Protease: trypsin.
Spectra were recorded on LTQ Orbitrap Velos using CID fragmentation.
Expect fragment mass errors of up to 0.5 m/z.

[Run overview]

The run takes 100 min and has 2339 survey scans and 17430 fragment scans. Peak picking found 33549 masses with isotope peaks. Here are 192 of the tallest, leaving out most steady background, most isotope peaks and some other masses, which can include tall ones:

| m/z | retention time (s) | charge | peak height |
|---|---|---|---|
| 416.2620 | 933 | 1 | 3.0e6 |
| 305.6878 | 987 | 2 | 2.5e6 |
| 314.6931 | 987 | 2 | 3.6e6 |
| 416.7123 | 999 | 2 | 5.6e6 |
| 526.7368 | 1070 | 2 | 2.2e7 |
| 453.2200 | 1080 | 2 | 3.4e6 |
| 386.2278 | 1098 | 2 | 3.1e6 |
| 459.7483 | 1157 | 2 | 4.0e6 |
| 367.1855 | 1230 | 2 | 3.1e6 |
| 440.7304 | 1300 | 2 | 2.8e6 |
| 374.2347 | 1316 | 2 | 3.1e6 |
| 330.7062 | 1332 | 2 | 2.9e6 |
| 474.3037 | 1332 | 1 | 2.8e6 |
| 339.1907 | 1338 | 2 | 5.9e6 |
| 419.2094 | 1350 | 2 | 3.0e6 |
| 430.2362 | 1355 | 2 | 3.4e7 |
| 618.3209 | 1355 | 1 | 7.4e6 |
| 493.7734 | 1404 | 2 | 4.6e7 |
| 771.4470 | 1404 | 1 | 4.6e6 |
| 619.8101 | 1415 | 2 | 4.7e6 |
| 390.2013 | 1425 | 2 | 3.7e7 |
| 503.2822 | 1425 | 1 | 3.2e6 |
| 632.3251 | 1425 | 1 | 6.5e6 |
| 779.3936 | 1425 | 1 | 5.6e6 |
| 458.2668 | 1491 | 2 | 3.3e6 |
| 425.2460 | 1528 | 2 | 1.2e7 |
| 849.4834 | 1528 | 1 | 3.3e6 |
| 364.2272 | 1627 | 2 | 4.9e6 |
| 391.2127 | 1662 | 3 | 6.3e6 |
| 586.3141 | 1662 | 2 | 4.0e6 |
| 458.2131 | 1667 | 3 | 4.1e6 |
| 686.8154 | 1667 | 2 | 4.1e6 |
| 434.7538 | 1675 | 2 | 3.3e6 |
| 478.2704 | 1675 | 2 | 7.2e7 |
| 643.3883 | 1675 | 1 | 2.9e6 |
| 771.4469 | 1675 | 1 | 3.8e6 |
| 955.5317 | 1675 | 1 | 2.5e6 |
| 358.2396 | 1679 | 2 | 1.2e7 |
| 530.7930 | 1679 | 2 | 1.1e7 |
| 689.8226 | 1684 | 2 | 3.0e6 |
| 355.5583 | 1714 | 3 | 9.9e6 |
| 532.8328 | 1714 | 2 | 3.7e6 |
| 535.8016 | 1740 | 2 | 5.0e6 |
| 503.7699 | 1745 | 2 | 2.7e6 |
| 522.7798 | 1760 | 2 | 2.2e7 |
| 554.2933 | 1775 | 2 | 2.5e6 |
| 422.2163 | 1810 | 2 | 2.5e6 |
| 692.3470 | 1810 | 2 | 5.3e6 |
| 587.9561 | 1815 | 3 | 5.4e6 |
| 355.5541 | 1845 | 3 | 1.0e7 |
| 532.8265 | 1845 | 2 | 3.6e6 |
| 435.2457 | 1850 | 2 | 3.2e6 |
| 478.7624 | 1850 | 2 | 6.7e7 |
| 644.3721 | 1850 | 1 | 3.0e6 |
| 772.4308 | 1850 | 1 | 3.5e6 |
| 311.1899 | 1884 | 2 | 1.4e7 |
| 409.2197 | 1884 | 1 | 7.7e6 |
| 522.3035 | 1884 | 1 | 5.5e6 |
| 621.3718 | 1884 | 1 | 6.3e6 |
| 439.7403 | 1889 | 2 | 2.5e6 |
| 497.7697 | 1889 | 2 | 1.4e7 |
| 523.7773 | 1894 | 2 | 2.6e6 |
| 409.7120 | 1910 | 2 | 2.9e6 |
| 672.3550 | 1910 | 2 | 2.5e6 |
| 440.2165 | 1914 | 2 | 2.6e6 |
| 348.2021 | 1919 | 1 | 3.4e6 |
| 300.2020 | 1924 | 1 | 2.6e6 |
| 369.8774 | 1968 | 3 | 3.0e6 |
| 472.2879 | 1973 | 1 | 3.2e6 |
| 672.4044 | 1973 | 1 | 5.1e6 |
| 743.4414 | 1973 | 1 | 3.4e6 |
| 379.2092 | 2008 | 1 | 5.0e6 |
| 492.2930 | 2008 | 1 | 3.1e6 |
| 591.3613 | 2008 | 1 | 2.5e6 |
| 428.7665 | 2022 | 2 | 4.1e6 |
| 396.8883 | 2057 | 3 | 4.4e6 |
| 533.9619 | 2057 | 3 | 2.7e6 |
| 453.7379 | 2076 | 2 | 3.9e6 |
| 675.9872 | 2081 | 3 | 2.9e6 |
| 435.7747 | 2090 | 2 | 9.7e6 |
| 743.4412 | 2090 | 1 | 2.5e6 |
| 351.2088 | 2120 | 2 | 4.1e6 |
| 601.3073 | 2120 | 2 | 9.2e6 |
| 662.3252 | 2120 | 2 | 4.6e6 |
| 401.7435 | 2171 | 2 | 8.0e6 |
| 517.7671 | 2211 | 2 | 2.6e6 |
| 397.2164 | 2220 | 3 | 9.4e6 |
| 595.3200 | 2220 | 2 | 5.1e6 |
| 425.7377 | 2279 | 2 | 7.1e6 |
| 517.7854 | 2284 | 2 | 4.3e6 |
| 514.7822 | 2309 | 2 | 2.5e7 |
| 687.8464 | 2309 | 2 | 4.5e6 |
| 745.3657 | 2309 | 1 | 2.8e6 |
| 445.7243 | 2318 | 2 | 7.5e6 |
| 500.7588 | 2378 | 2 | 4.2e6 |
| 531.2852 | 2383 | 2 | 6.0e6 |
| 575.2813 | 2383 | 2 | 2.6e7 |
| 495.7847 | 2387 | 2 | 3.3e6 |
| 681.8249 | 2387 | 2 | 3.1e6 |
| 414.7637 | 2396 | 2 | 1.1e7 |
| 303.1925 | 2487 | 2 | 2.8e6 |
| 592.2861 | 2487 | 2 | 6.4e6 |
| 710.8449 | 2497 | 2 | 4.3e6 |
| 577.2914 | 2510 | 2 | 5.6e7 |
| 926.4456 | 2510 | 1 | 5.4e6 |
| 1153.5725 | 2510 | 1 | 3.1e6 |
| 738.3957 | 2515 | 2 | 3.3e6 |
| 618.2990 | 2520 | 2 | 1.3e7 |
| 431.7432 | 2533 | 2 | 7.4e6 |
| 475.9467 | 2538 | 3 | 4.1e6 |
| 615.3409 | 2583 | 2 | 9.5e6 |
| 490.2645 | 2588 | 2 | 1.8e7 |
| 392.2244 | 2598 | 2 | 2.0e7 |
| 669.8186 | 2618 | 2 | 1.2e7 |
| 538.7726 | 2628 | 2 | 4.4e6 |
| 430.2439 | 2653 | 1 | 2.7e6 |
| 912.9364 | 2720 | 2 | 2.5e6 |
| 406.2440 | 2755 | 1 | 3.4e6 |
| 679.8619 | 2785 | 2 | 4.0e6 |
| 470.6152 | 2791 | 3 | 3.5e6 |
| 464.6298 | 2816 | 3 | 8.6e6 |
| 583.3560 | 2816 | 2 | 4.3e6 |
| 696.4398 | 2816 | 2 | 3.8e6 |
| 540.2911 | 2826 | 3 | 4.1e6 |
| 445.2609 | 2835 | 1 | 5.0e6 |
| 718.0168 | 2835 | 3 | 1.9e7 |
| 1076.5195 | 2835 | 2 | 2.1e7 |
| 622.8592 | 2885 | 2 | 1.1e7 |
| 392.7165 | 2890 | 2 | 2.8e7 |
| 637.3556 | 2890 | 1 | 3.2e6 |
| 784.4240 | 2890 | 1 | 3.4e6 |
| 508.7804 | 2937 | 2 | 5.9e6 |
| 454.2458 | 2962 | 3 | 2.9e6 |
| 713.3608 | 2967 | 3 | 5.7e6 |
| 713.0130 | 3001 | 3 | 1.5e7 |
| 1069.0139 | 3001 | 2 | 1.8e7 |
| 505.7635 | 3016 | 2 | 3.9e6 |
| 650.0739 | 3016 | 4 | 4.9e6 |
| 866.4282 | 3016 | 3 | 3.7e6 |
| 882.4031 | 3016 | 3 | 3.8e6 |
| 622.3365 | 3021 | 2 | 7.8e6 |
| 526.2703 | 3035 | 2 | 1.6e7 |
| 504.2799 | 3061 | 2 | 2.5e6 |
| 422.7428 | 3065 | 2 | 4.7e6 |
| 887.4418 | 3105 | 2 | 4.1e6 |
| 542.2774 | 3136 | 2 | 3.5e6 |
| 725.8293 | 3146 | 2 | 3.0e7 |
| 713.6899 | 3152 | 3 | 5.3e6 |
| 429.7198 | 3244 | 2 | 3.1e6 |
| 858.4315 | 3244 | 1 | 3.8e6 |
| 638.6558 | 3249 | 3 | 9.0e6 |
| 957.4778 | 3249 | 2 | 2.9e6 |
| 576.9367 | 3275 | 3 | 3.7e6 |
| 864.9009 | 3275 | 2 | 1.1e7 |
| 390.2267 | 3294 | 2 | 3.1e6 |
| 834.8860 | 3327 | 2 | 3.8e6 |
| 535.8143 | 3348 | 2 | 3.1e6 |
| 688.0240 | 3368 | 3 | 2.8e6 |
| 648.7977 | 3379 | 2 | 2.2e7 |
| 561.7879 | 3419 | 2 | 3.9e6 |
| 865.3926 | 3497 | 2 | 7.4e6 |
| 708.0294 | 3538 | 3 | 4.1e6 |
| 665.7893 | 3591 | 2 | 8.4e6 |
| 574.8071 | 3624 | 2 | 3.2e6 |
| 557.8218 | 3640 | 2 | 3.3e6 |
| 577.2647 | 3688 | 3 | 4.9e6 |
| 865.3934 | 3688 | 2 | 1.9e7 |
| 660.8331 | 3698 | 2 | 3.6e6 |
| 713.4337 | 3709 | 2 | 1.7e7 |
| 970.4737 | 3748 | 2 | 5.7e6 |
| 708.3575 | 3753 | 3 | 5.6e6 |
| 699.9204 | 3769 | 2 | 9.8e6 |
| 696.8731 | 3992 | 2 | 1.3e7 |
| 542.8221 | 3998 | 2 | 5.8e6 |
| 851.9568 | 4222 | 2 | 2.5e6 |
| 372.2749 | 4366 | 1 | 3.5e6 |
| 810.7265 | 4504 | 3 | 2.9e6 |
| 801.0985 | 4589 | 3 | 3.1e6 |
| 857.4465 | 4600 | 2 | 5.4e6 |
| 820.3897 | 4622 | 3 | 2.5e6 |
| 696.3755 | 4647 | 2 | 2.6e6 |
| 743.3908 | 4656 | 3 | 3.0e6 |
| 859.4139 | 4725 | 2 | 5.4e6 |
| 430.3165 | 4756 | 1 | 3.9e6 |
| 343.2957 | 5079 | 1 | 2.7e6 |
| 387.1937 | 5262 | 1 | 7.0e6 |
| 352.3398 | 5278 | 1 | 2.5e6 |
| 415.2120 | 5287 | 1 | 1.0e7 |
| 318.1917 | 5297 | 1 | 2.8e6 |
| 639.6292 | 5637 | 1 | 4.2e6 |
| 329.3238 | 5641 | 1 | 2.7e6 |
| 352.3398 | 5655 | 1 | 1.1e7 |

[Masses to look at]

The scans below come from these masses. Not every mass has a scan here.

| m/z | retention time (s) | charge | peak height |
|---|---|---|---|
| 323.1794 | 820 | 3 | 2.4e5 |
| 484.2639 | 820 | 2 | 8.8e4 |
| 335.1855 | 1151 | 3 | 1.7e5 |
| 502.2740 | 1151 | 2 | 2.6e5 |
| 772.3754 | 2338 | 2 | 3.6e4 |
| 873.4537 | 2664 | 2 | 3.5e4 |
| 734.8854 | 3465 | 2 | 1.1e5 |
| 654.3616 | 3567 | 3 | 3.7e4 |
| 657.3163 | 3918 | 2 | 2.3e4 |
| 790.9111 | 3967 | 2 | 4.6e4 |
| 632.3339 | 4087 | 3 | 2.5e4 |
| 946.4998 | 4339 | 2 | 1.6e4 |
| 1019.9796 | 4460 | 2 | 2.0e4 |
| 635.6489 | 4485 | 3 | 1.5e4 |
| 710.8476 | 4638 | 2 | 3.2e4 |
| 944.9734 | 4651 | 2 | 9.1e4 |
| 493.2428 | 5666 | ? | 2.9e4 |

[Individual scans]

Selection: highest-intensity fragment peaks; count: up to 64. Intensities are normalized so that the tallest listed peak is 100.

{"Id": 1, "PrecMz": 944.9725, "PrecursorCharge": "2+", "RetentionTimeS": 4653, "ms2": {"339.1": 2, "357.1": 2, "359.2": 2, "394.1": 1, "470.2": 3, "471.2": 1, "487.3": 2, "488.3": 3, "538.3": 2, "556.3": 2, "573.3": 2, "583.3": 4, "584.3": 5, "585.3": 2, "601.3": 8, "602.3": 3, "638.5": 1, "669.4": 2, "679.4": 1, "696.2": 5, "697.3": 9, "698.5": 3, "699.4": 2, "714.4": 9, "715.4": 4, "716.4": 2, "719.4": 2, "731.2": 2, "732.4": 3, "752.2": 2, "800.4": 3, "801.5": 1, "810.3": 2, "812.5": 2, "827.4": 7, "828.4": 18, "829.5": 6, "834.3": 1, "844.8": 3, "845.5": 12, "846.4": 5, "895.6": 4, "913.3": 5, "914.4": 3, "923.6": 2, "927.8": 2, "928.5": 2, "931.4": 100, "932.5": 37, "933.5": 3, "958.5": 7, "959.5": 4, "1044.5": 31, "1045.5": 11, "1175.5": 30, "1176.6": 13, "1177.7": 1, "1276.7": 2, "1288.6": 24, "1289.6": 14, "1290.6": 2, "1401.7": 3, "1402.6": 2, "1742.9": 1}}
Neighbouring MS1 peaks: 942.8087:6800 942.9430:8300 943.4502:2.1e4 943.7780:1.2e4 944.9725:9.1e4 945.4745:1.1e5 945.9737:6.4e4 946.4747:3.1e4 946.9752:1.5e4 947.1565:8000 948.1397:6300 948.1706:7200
Candidate sequences:
  ELNMIIMLPDENTDLK [0.99]
Labelled peaks: 339.1: b3-H2O | 357.1: b3 | 470.2: b4-H2O | 488.3: b4 | 583.3: b5-H2O | 584.3: b5-NH3 | 585.3: b5-NH3 13C | 601.3: b5 | 602.3: b5 13C | 696.2: b6-H2O | 697.3: b6-NH3 | 698.5: b6-NH3 13C | 714.4: b6 | 715.4: b6 13C | 719.4: y6 | 827.4: b7-H2O | 828.4: b7-NH3 | 829.5: b7-NH3 13C | 845.5: b7 | 846.4: b7 13C | 931.4: y8 | 932.5: y8 13C | 958.5: b8 | 959.5: b8 13C | 1044.5: y9 | 1045.5: y9 13C | 1175.5: y10 | 1176.6: y10 13C | 1288.6: y11 | 1289.6: y11 13C | 1401.7: y12 | 1402.6: y12 13C

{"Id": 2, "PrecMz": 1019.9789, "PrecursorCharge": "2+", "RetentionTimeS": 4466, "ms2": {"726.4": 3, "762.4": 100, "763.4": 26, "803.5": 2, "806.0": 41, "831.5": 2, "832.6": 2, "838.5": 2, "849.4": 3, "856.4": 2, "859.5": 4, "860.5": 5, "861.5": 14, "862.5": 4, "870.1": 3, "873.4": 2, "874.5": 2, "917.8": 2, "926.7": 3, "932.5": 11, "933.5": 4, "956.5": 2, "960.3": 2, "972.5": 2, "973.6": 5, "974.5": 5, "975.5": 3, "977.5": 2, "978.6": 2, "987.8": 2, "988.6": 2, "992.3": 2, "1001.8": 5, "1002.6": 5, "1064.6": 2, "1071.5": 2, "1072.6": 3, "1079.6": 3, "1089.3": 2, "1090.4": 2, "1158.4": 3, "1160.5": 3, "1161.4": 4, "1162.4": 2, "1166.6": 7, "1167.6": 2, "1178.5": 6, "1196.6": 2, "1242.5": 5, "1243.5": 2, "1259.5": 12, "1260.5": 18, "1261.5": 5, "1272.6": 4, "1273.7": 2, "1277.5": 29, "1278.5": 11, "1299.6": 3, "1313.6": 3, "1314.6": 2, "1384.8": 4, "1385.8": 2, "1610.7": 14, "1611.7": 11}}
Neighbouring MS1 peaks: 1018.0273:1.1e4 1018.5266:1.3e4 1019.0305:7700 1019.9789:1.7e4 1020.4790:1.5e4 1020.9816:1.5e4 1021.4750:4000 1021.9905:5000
Candidate sequences:
  DANGAPEAM(ox)SFAVPFTELR [0.99]
Labelled peaks: 762.4: y6 | 763.4: y6 13C | 806.0: y14^2 | 856.4: b9-NH3 | 861.5: y7 | 862.5: y7 13C | 873.4: b9 | 932.5: y8 | 933.5: y8 13C | 960.3: b10 | 1079.6: y9 | 1090.4: b11-NH3 | 1160.5: b12-H2O | 1161.4: b12-NH3 | 1162.4: b12-NH3 13C | 1166.6: y10 | 1167.6: y10 13C | 1178.5: b12 | 1259.5: b13-H2O | 1260.5: b13-NH3 | 1261.5: b13-NH3 13C | 1277.5: b13 | 1278.5: b13 13C | 1313.6: y11 | 1314.6: y11 13C | 1384.8: y12 | 1385.8: y12 13C | 1610.7: y14 | 1611.7: y14 13C

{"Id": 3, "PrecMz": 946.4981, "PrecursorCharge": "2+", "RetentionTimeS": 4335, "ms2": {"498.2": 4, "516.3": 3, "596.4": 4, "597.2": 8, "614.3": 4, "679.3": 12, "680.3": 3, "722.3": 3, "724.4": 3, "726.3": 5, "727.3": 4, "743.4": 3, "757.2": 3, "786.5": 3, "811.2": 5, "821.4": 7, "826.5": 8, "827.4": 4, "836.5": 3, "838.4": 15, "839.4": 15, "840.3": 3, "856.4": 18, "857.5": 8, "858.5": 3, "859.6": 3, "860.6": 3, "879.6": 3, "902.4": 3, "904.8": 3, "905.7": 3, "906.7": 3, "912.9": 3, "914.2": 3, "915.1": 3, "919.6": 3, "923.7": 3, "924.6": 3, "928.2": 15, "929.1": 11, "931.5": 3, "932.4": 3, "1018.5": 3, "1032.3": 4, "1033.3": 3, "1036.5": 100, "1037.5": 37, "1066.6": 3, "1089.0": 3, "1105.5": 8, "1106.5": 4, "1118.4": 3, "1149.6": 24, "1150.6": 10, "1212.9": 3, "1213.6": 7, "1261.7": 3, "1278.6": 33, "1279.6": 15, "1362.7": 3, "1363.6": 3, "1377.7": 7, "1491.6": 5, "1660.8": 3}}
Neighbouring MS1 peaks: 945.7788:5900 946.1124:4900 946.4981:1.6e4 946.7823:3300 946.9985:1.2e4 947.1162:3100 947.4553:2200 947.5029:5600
Candidate sequences:
  TAVENVELPLFYQGVGR [0.99]
Labelled peaks: 498.2: b5-NH3 | 516.3: y5 | 596.4: b6-H2O | 597.2: b6-NH3 | 614.3: b6 | 679.3: y6 | 680.3: y6 13C | 726.3: b7-NH3 | 743.4: b7 | 826.5: y7 | 827.4: y7 13C | 838.4: b8-H2O | 839.4: b8-NH3 | 840.3: b8-NH3 13C | 856.4: b8 | 857.5: b8 13C | 1018.5: y9-H2O | 1036.5: y9 | 1037.5: y9 13C | 1066.6: b10 | 1149.6: y10 | 1150.6: y10 13C | 1213.6: b11 | 1261.7: y11-NH3 | 1278.6: y11 | 1279.6: y11 13C | 1377.7: y12 | 1660.8: b15

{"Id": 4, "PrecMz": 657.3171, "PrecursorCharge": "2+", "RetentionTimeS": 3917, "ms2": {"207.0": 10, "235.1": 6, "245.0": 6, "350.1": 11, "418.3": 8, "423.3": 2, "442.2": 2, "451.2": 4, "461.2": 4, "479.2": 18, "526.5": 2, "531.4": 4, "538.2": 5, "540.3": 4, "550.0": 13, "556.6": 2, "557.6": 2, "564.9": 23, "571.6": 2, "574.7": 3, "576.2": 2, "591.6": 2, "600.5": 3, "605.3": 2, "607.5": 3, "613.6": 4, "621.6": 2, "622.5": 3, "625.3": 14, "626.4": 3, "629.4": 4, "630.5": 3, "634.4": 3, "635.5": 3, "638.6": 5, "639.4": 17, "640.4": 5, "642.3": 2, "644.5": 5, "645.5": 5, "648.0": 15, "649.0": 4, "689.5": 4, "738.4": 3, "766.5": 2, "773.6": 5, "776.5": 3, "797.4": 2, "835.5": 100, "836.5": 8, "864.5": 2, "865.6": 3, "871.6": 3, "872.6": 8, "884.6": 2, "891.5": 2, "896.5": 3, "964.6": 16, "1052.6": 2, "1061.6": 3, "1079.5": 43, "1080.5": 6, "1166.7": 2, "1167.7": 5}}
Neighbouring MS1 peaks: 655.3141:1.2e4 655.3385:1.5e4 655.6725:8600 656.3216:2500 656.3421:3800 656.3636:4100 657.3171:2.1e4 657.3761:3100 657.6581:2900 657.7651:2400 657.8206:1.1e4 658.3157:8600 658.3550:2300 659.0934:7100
Candidate sequences:
  SFDEPISDYLK [0.99]
Labelled peaks: 207.0: a2 | 235.1: b2 | 350.1: b3 | 418.3: y7^2 | 423.3: y3 | 451.2: a4 | 461.2: b4-H2O | 479.2: b4 | 538.2: y4 | 540.3: y9^2 | 576.2: b5 | 625.3: y5 | 626.4: y5 13C | 738.4: y6 | 776.5: b7 | 835.5: y7 | 836.5: y7 13C | 891.5: b8 | 964.6: y8 | 1061.6: y9-H2O | 1079.5: y9 | 1080.5: y9 13C | 1167.7: b10

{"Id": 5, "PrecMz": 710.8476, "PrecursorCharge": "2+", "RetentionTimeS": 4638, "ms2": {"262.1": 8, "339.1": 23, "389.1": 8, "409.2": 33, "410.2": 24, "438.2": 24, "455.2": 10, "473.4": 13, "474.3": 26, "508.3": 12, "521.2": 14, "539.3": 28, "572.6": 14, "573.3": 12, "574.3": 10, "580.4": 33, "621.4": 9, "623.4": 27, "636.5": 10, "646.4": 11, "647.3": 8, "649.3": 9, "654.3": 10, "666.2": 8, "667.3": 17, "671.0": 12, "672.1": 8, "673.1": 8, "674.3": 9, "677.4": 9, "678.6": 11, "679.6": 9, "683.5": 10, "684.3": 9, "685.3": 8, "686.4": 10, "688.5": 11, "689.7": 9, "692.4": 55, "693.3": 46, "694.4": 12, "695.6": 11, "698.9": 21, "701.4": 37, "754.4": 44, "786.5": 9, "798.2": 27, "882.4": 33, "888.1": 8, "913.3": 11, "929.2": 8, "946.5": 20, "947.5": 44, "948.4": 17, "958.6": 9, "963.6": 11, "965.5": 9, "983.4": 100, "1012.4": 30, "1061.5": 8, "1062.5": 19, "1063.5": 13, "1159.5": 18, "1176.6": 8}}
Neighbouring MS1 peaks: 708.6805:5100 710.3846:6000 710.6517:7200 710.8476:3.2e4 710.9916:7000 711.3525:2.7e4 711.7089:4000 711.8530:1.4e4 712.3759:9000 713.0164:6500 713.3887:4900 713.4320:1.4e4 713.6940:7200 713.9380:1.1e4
Candidate sequences:
  (pyro)-QLNVTQMDVFSR [0.99]
Labelled peaks: 262.1: y2 | 339.1: b3 | 409.2: y3 | 438.2: b4 | 508.3: y4 | 521.2: b5-H2O | 539.3: b5 | 623.4: y5 | 649.3: b6-H2O | 667.3: b6 | 701.4: prec-H2O^2 | 754.4: y6 | 798.2: b7 | 882.4: y7 | 913.3: b8 | 983.4: y8 | 1012.4: b9 | 1159.5: b10

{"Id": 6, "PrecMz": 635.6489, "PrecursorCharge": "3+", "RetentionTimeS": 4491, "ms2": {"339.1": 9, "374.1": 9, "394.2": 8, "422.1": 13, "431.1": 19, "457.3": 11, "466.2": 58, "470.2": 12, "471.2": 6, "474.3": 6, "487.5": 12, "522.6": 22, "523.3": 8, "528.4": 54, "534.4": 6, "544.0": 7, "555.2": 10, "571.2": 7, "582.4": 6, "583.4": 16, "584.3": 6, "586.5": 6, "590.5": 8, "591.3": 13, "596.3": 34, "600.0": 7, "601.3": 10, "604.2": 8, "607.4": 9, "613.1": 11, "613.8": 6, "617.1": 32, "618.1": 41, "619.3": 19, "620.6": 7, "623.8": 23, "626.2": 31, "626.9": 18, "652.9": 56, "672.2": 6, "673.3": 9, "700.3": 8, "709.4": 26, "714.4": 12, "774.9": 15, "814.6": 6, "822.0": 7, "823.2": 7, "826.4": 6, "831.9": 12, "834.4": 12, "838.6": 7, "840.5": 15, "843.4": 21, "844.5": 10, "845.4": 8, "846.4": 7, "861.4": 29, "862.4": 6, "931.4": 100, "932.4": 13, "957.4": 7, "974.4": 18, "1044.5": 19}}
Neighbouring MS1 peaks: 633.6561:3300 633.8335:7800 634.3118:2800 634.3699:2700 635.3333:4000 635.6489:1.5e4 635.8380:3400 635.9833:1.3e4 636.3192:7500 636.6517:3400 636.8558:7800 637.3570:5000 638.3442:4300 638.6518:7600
Relative to scan 1, this peptide measures about 15.99 Da heavier. Recurring here: that scan's b5, b6, y8 and y9. Shifted by that mass: that scan's b7 to 861.4, b8 to 974.4.
Candidate sequences:
  ELNMIIM(ox)LPDENTDLK [0.99]
Labelled peaks: 339.1: b3-H2O | 466.2: y8^2 | 470.2: b4-H2O | 522.6: y9^2 | 583.4: b5-H2O | 596.3: y10^2 | 601.3: b5 | 652.9: y11^2 | 709.4: y12^2 | 714.4: b6 | 774.9: y13^2 | 831.9: y14^2 | 834.4: y7 | 843.4: b7-H2O | 844.5: b7-H2O 13C | 861.4: b7 | 862.4: b7 13C | 931.4: y8 | 932.4: y8 13C | 974.4: b8 | 1044.5: y9

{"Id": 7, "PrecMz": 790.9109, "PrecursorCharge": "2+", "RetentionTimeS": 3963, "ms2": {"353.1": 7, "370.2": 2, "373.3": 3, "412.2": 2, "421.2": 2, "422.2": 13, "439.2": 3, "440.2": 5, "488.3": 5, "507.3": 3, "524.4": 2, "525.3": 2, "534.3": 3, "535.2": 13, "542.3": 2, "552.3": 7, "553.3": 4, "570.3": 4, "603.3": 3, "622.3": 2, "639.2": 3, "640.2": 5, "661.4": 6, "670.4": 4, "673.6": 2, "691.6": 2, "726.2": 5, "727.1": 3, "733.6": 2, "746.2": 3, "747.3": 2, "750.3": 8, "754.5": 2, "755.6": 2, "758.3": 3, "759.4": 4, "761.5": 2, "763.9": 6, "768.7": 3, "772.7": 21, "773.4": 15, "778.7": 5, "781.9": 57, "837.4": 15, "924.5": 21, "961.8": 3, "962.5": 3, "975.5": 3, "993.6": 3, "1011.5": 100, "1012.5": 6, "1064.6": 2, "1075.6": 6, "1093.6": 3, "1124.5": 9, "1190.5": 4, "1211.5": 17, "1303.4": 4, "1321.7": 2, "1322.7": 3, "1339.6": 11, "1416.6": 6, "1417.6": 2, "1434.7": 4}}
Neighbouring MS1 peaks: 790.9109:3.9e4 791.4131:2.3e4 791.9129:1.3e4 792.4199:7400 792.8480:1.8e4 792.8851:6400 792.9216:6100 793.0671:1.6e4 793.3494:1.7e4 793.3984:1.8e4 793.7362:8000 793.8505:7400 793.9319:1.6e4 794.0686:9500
Candidate sequences:
  QLQSISSSFDDLIK [0.50]
  QLQSLSSSFDDLIK [0.50]
I/L variants: identical fragment masses.
Labelled peaks, assuming the first: 353.1: b3-NH3 | 370.2: b3 | 373.3: y3 | 439.2: b4-H2O | 440.2: b4-NH3 | 488.3: y4 | 542.3: a5 | 552.3: b5-H2O | 570.3: b5 | 603.3: y5 | 640.2: b6-NH3 | 670.4: y12^2 | 750.3: y6 | 781.9: prec-H2O^2 | 837.4: y7 | 924.5: y8 | 1011.5: y9 | 1012.5: y9 13C | 1075.6: b10-H2O | 1093.6: b10 | 1124.5: y10 | 1190.5: b11-H2O | 1211.5: y11 | 1339.6: y12 | 1416.6: b13-H2O

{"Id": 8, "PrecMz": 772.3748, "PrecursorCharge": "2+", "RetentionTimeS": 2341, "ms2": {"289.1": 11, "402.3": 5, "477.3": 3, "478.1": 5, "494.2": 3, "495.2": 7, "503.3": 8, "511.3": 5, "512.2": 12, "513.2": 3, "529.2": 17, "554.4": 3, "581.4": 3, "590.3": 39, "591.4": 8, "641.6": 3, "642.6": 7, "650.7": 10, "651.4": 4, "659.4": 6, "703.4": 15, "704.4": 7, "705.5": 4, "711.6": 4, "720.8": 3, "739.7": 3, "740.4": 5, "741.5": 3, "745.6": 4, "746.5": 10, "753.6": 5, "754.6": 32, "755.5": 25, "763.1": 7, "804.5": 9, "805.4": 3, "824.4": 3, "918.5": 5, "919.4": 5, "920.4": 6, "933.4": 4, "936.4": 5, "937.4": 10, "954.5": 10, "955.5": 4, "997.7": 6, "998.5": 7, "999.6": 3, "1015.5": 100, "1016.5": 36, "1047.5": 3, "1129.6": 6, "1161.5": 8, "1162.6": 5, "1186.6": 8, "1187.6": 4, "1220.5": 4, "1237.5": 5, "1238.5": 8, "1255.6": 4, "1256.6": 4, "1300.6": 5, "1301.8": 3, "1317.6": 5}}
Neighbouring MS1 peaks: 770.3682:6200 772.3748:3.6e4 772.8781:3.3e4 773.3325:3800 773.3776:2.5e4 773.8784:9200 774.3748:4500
Candidate sequences:
  DQNGNPNTLSTIGGR [0.99]
Labelled peaks: 289.1: y3 | 402.3: y4 | 503.3: y5 | 511.3: b5-H2O | 512.2: b5-NH3 | 513.2: b5-NH3 13C | 529.2: b5 | 590.3: y6 | 591.4: y6 13C | 650.7: y13^2 | 703.4: y7 | 704.4: y7 13C | 740.4: b7 | 804.5: y8 | 805.4: y8 13C | 824.4: b8-NH3 | 918.5: y9 | 936.4: b9-H2O | 937.4: b9-NH3 | 954.5: b9 | 955.5: b9 13C | 998.5: y10-NH3 | 999.6: y10-NH3 13C | 1015.5: y10 | 1016.5: y10 13C | 1129.6: y11 | 1186.6: y12 | 1187.6: y12 13C | 1238.5: b12-NH3 | 1255.6: b12 | 1256.6: b12 13C | 1300.6: y13 | 1301.8: y13 13C

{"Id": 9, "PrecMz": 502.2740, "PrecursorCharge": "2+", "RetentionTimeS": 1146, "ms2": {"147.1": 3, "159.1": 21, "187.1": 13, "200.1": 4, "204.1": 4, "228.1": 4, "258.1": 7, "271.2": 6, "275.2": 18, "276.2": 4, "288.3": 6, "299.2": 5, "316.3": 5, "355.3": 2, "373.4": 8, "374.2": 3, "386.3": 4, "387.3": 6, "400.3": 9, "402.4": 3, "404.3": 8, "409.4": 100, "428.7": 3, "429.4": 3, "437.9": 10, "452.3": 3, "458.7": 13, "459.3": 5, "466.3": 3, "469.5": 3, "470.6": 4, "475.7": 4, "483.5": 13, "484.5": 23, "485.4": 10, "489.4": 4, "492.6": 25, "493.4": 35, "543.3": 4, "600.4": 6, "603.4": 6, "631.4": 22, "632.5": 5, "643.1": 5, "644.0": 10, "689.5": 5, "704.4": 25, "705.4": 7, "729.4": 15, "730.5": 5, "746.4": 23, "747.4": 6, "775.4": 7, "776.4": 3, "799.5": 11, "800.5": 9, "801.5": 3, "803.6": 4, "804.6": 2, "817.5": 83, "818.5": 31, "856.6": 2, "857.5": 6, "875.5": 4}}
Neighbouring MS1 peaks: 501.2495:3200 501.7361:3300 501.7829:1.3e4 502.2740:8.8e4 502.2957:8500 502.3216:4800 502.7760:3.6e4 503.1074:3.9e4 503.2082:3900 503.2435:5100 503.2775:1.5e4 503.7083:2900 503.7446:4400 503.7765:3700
Candidate sequences:
  SVADKVEAGK [0.99]
Labelled peaks: 159.1: a2 | 187.1: b2 | 204.1: y2 | 275.2: y3 | 316.3: y6^2 | 355.3: b4-H2O | 386.3: y4-H2O | 387.3: y4-NH3 | 400.3: y8-H2O^2 | 404.3: y4 | 409.4: y8^2 | 493.4: prec-H2O^2 | 600.4: b6 | 631.4: y6 | 632.5: y6 13C | 729.4: b7 | 730.5: b7 13C | 746.4: y7 | 747.4: y7 13C | 799.5: y8-H2O | 817.5: y8 | 818.5: y8 13C | 857.5: b9

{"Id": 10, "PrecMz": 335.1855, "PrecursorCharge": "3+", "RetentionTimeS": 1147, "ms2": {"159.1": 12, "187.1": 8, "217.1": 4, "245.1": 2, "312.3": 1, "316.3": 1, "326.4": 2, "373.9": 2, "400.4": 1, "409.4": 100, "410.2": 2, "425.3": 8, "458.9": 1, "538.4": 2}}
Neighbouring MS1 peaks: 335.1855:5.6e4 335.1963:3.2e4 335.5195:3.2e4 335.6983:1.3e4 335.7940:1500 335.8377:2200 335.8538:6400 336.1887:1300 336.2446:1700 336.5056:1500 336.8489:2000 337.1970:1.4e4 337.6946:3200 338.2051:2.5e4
Candidate sequences:
  SVADKVEAGK [0.99]
Labelled peaks: 159.1: a2 | 409.4: y8^2

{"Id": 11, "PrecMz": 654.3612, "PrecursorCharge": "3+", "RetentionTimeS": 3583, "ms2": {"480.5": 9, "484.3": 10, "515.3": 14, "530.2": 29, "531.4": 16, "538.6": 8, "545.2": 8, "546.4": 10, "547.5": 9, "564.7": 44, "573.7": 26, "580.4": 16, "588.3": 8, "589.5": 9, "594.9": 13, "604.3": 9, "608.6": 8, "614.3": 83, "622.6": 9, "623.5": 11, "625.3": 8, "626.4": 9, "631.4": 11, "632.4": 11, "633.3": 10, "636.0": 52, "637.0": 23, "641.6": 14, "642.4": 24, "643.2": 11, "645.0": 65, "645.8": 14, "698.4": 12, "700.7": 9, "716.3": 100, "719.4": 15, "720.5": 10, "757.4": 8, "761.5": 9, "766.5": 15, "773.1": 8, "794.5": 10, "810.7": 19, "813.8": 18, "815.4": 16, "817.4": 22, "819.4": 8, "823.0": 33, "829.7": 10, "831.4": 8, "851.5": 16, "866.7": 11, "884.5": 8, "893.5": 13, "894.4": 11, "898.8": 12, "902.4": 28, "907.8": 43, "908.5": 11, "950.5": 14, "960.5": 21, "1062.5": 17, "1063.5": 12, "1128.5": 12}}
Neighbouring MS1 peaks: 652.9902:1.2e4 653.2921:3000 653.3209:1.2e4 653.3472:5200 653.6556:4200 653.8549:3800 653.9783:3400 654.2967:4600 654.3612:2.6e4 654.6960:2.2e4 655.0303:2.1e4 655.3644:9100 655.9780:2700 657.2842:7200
Candidate sequences:
  RVDIPSYEVSVGQTIGLK [0.99]
Labelled peaks: 484.3: b4 | 530.2: b9^2 | 564.7: b10-H2O^2 | 573.7: b10^2 | 614.3: b11-H2O^2 | 623.5: b11^2 | 698.4: y7-H2O | 716.3: y7 | 757.4: b14-H2O^2 | 766.5: b14^2 | 815.4: y8 | 823.0: b15^2 | 831.4: b7 | 851.5: b16^2 | 902.4: y9 | 907.8: b17^2 | 960.5: b8 | 1128.5: b10-H2O

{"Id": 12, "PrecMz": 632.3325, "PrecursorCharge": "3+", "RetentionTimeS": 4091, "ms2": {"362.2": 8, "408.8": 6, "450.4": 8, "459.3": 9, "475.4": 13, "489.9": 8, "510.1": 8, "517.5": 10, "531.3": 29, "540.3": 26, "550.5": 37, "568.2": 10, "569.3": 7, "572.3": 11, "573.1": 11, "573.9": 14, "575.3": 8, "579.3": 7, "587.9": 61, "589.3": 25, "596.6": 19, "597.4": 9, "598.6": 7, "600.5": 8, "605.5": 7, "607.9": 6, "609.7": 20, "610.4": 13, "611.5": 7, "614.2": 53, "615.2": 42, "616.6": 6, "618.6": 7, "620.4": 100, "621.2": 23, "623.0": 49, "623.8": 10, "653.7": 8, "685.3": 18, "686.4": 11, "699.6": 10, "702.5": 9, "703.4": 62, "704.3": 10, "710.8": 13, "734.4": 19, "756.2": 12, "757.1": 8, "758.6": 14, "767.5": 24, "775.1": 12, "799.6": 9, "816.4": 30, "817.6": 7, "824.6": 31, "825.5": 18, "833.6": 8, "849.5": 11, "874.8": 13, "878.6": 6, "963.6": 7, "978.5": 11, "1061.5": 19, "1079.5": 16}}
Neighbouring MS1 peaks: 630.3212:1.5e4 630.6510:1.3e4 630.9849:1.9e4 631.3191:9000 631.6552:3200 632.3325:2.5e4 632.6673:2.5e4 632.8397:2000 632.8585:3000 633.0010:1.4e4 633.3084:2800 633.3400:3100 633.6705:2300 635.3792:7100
Candidate sequences:
  DIHIAALDETINNLNTK [0.99]
Labelled peaks: 362.2: y3 | 408.8: y7^2 | 450.4: y8-H2O^2 | 459.3: y8^2 | 475.4: y4 | 489.9: b9^2 | 531.3: b10-H2O^2 | 540.3: b10^2 | 550.5: b5 or y15-H2O^3 | 572.3: y5-NH3 or y10-H2O^2 | 587.9: b11-H2O^2 | 589.3: y5 | 653.7: b12^2 | 685.3: y6-H2O | 703.4: y6 | 704.3: y6 13C | 710.8: b13^2 | 734.4: b7 | 767.5: b14^2 | 816.4: y7 | 817.6: y7 13C | 824.6: b15^2 | 849.5: b8 | 874.8: b16^2 | 978.5: b9 | 1079.5: b10

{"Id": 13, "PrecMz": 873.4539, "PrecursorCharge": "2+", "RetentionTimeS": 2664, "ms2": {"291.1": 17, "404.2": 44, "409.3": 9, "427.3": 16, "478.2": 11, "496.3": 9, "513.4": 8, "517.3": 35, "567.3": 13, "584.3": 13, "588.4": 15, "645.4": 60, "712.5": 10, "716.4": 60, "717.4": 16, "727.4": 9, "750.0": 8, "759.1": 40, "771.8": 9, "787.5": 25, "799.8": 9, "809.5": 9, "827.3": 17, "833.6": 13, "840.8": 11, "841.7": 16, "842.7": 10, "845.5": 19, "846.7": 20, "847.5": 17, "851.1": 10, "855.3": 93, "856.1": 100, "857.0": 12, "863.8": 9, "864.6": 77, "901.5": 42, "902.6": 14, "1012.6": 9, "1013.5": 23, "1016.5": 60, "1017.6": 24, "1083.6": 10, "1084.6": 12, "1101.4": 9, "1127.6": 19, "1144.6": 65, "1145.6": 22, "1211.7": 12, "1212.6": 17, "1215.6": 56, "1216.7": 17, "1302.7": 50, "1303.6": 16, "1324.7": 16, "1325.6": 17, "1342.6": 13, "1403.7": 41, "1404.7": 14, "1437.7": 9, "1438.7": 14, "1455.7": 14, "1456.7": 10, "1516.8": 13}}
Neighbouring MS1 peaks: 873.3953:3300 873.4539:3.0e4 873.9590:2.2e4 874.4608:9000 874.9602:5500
Candidate sequences:
  QTLTSAQDNAAGAIIGSK [0.99]
Labelled peaks: 291.1: y3 | 404.2: y4 | 427.3: b4-NH3 | 517.3: y5 | 584.3: b6-H2O | 588.4: y6 | 645.4: y7 | 716.4: y8 | 717.4: y8 13C | 759.1: y16^2 | 787.5: y9 | 809.5: y17^2 | 827.3: b8-H2O | 864.6: prec-H2O^2 | 901.5: y10 | 902.6: y10 13C | 1013.5: b10-NH3 | 1016.5: y11 | 1017.6: y11 13C | 1083.6: b11-H2O | 1101.4: b11 | 1127.6: y12-NH3 | 1144.6: y12 | 1145.6: y12 13C | 1212.6: b13-NH3 | 1215.6: y13 | 1216.7: y13 13C | 1302.7: y14 | 1303.6: y14 13C | 1324.7: b14-H2O | 1325.6: b14-NH3 | 1342.6: b14 | 1403.7: y15 | 1404.7: y15 13C | 1437.7: b15-H2O | 1438.7: b15-NH3 | 1455.7: b15 | 1456.7: b15 13C | 1516.8: y16

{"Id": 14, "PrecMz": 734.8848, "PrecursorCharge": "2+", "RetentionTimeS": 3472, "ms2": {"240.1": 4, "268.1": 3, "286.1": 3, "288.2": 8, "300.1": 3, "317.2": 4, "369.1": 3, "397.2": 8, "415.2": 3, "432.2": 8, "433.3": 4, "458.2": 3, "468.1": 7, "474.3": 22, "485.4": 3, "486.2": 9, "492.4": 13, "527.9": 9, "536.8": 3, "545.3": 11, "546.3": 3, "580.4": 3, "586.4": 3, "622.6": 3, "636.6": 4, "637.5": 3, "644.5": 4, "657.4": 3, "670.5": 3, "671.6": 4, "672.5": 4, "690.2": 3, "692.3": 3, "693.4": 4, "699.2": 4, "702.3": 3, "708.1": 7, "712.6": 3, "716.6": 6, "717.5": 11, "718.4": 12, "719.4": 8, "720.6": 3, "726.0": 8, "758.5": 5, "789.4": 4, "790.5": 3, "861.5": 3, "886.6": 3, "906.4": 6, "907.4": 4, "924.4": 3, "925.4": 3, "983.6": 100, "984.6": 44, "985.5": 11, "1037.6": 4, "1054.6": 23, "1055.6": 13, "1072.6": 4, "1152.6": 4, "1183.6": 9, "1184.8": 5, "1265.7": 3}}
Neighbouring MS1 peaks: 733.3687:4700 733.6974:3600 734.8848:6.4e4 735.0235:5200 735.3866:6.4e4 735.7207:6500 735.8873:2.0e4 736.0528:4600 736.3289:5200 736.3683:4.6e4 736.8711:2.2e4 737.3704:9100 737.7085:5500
Candidate sequences:
  EGVEAPQNVLDLGK [0.99]
Labelled peaks: 268.1: b3-H2O | 286.1: b3 | 300.1: y3-NH3 | 317.2: y3 | 397.2: b4-H2O | 415.2: b4 | 432.2: y4 | 458.2: a5 | 486.2: b5 | 492.4: y9^2 | 527.9: y10^2 | 545.3: y5 | 546.3: y5 13C | 644.5: y6 | 670.5: y13^2 | 693.4: b7-H2O | 726.0: prec-H2O^2 | 758.5: y7 | 886.6: y8 | 906.4: b9-H2O | 924.4: b9 | 983.6: y9 | 984.6: y9 13C | 1054.6: y10 | 1055.6: y10 13C | 1152.6: b11 | 1183.6: y11 | 1184.8: y11 13C

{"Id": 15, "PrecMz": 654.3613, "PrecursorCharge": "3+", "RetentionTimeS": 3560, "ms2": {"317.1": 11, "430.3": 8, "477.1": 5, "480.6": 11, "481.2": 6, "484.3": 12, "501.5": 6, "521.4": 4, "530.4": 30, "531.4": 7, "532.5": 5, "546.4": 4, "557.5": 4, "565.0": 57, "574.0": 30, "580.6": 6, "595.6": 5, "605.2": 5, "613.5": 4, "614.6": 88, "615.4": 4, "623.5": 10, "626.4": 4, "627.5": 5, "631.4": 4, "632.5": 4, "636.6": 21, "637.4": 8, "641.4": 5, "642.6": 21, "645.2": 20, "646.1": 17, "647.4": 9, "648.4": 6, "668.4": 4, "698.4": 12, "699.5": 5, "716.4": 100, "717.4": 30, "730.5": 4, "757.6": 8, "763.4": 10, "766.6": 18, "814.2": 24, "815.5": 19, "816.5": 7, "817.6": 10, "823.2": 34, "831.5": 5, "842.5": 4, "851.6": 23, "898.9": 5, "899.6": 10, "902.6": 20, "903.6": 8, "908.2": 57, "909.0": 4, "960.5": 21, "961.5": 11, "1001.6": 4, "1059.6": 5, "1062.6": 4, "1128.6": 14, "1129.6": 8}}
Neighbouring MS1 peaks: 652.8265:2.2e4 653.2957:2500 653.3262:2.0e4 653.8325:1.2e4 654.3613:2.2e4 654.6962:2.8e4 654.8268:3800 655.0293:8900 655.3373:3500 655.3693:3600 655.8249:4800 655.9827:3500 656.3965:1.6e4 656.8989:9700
The same precursor as scan 11 and at about the same time. Shared peaks include that scan's b11^2, b14^2, b15^2, b16^2, b17^2, y7, y8 and y9.
Candidate sequences:
  RVDIPSYEVSVGQTIGLK [0.99]
Labelled peaks: 317.1: y3 | 430.3: y4 | 484.3: b4 | 501.5: y10^2 | 530.4: b9^2 | 565.0: b10-H2O^2 | 574.0: b10^2 | 614.6: b11-H2O^2 | 623.5: b11^2 | 641.4: y6-H2O | 647.4: y12^2 | 668.4: b6 | 698.4: y7-H2O | 716.4: y7 | 717.4: y7 13C | 766.6: b14^2 | 815.5: y8 | 816.5: y8 13C | 823.2: b15^2 | 831.5: b7 | 851.6: b16^2 | 902.6: y9 | 903.6: y9 13C | 908.2: b17^2 | 960.5: b8 | 961.5: b8 13C | 1001.6: y10 | 1059.6: b9 | 1128.6: b10-H2O

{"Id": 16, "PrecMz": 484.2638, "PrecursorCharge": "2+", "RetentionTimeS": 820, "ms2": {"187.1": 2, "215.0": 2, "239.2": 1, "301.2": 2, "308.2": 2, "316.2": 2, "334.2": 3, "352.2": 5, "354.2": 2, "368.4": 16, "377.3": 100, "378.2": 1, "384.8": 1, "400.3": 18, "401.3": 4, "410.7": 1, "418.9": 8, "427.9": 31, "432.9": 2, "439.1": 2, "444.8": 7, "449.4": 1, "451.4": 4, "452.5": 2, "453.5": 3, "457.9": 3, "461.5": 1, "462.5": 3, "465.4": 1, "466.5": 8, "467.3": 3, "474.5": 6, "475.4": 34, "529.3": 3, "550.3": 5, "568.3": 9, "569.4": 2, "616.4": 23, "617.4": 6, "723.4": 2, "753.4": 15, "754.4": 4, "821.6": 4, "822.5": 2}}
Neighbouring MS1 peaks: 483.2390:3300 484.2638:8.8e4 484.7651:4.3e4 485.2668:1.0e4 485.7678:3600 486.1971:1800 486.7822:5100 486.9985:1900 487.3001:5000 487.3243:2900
Candidate sequences:
  ITHSEPGVK [0.95]
Labelled peaks: 334.2: b3-H2O | 352.2: b3 | 368.4: y7-H2O^2 | 377.3: y7^2 | 400.3: y4 | 401.3: y4 13C | 418.9: y8-H2O^2 | 427.9: y8^2 | 439.1: b4 | 475.4: prec-H2O^2 | 529.3: y5 | 550.3: b5-H2O | 568.3: b5 | 569.4: b5 13C | 616.4: y6 | 617.4: y6 13C | 753.4: y7 | 754.4: y7 13C | 821.6: b8 | 822.5: b8 13C

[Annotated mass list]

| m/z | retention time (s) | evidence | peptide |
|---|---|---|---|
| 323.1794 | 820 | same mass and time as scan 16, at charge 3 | ITHSEPGVK |
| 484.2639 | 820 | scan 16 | ITHSEPGVK |
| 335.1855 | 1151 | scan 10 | SVADKVEAGK |
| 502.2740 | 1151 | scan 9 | SVADKVEAGK |
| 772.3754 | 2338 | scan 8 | DQNGNPNTLSTIGGR |
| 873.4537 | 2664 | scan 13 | QTLTSAQDNAAGAIIGSK |
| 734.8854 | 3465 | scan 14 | EGVEAPQNVLDLGK |
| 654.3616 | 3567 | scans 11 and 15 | RVDIPSYEVSVGQTIGLK |
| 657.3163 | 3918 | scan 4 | SFDEPISDYLK |
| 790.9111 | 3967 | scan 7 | QLQSISSSFDDLIK (I or L uncertain) |
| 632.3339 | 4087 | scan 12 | DIHIAALDETINNLNTK |
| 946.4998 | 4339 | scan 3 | TAVENVELPLFYQGVGR |
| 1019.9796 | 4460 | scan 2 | DANGAPEAM(ox)SFAVPFTELR |
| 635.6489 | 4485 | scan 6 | ELNMIIM(ox)LPDENTDLK |
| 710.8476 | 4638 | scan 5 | (pyro)-QLNVTQMDVFSR |
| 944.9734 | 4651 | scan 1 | ELNMIIMLPDENTDLK |
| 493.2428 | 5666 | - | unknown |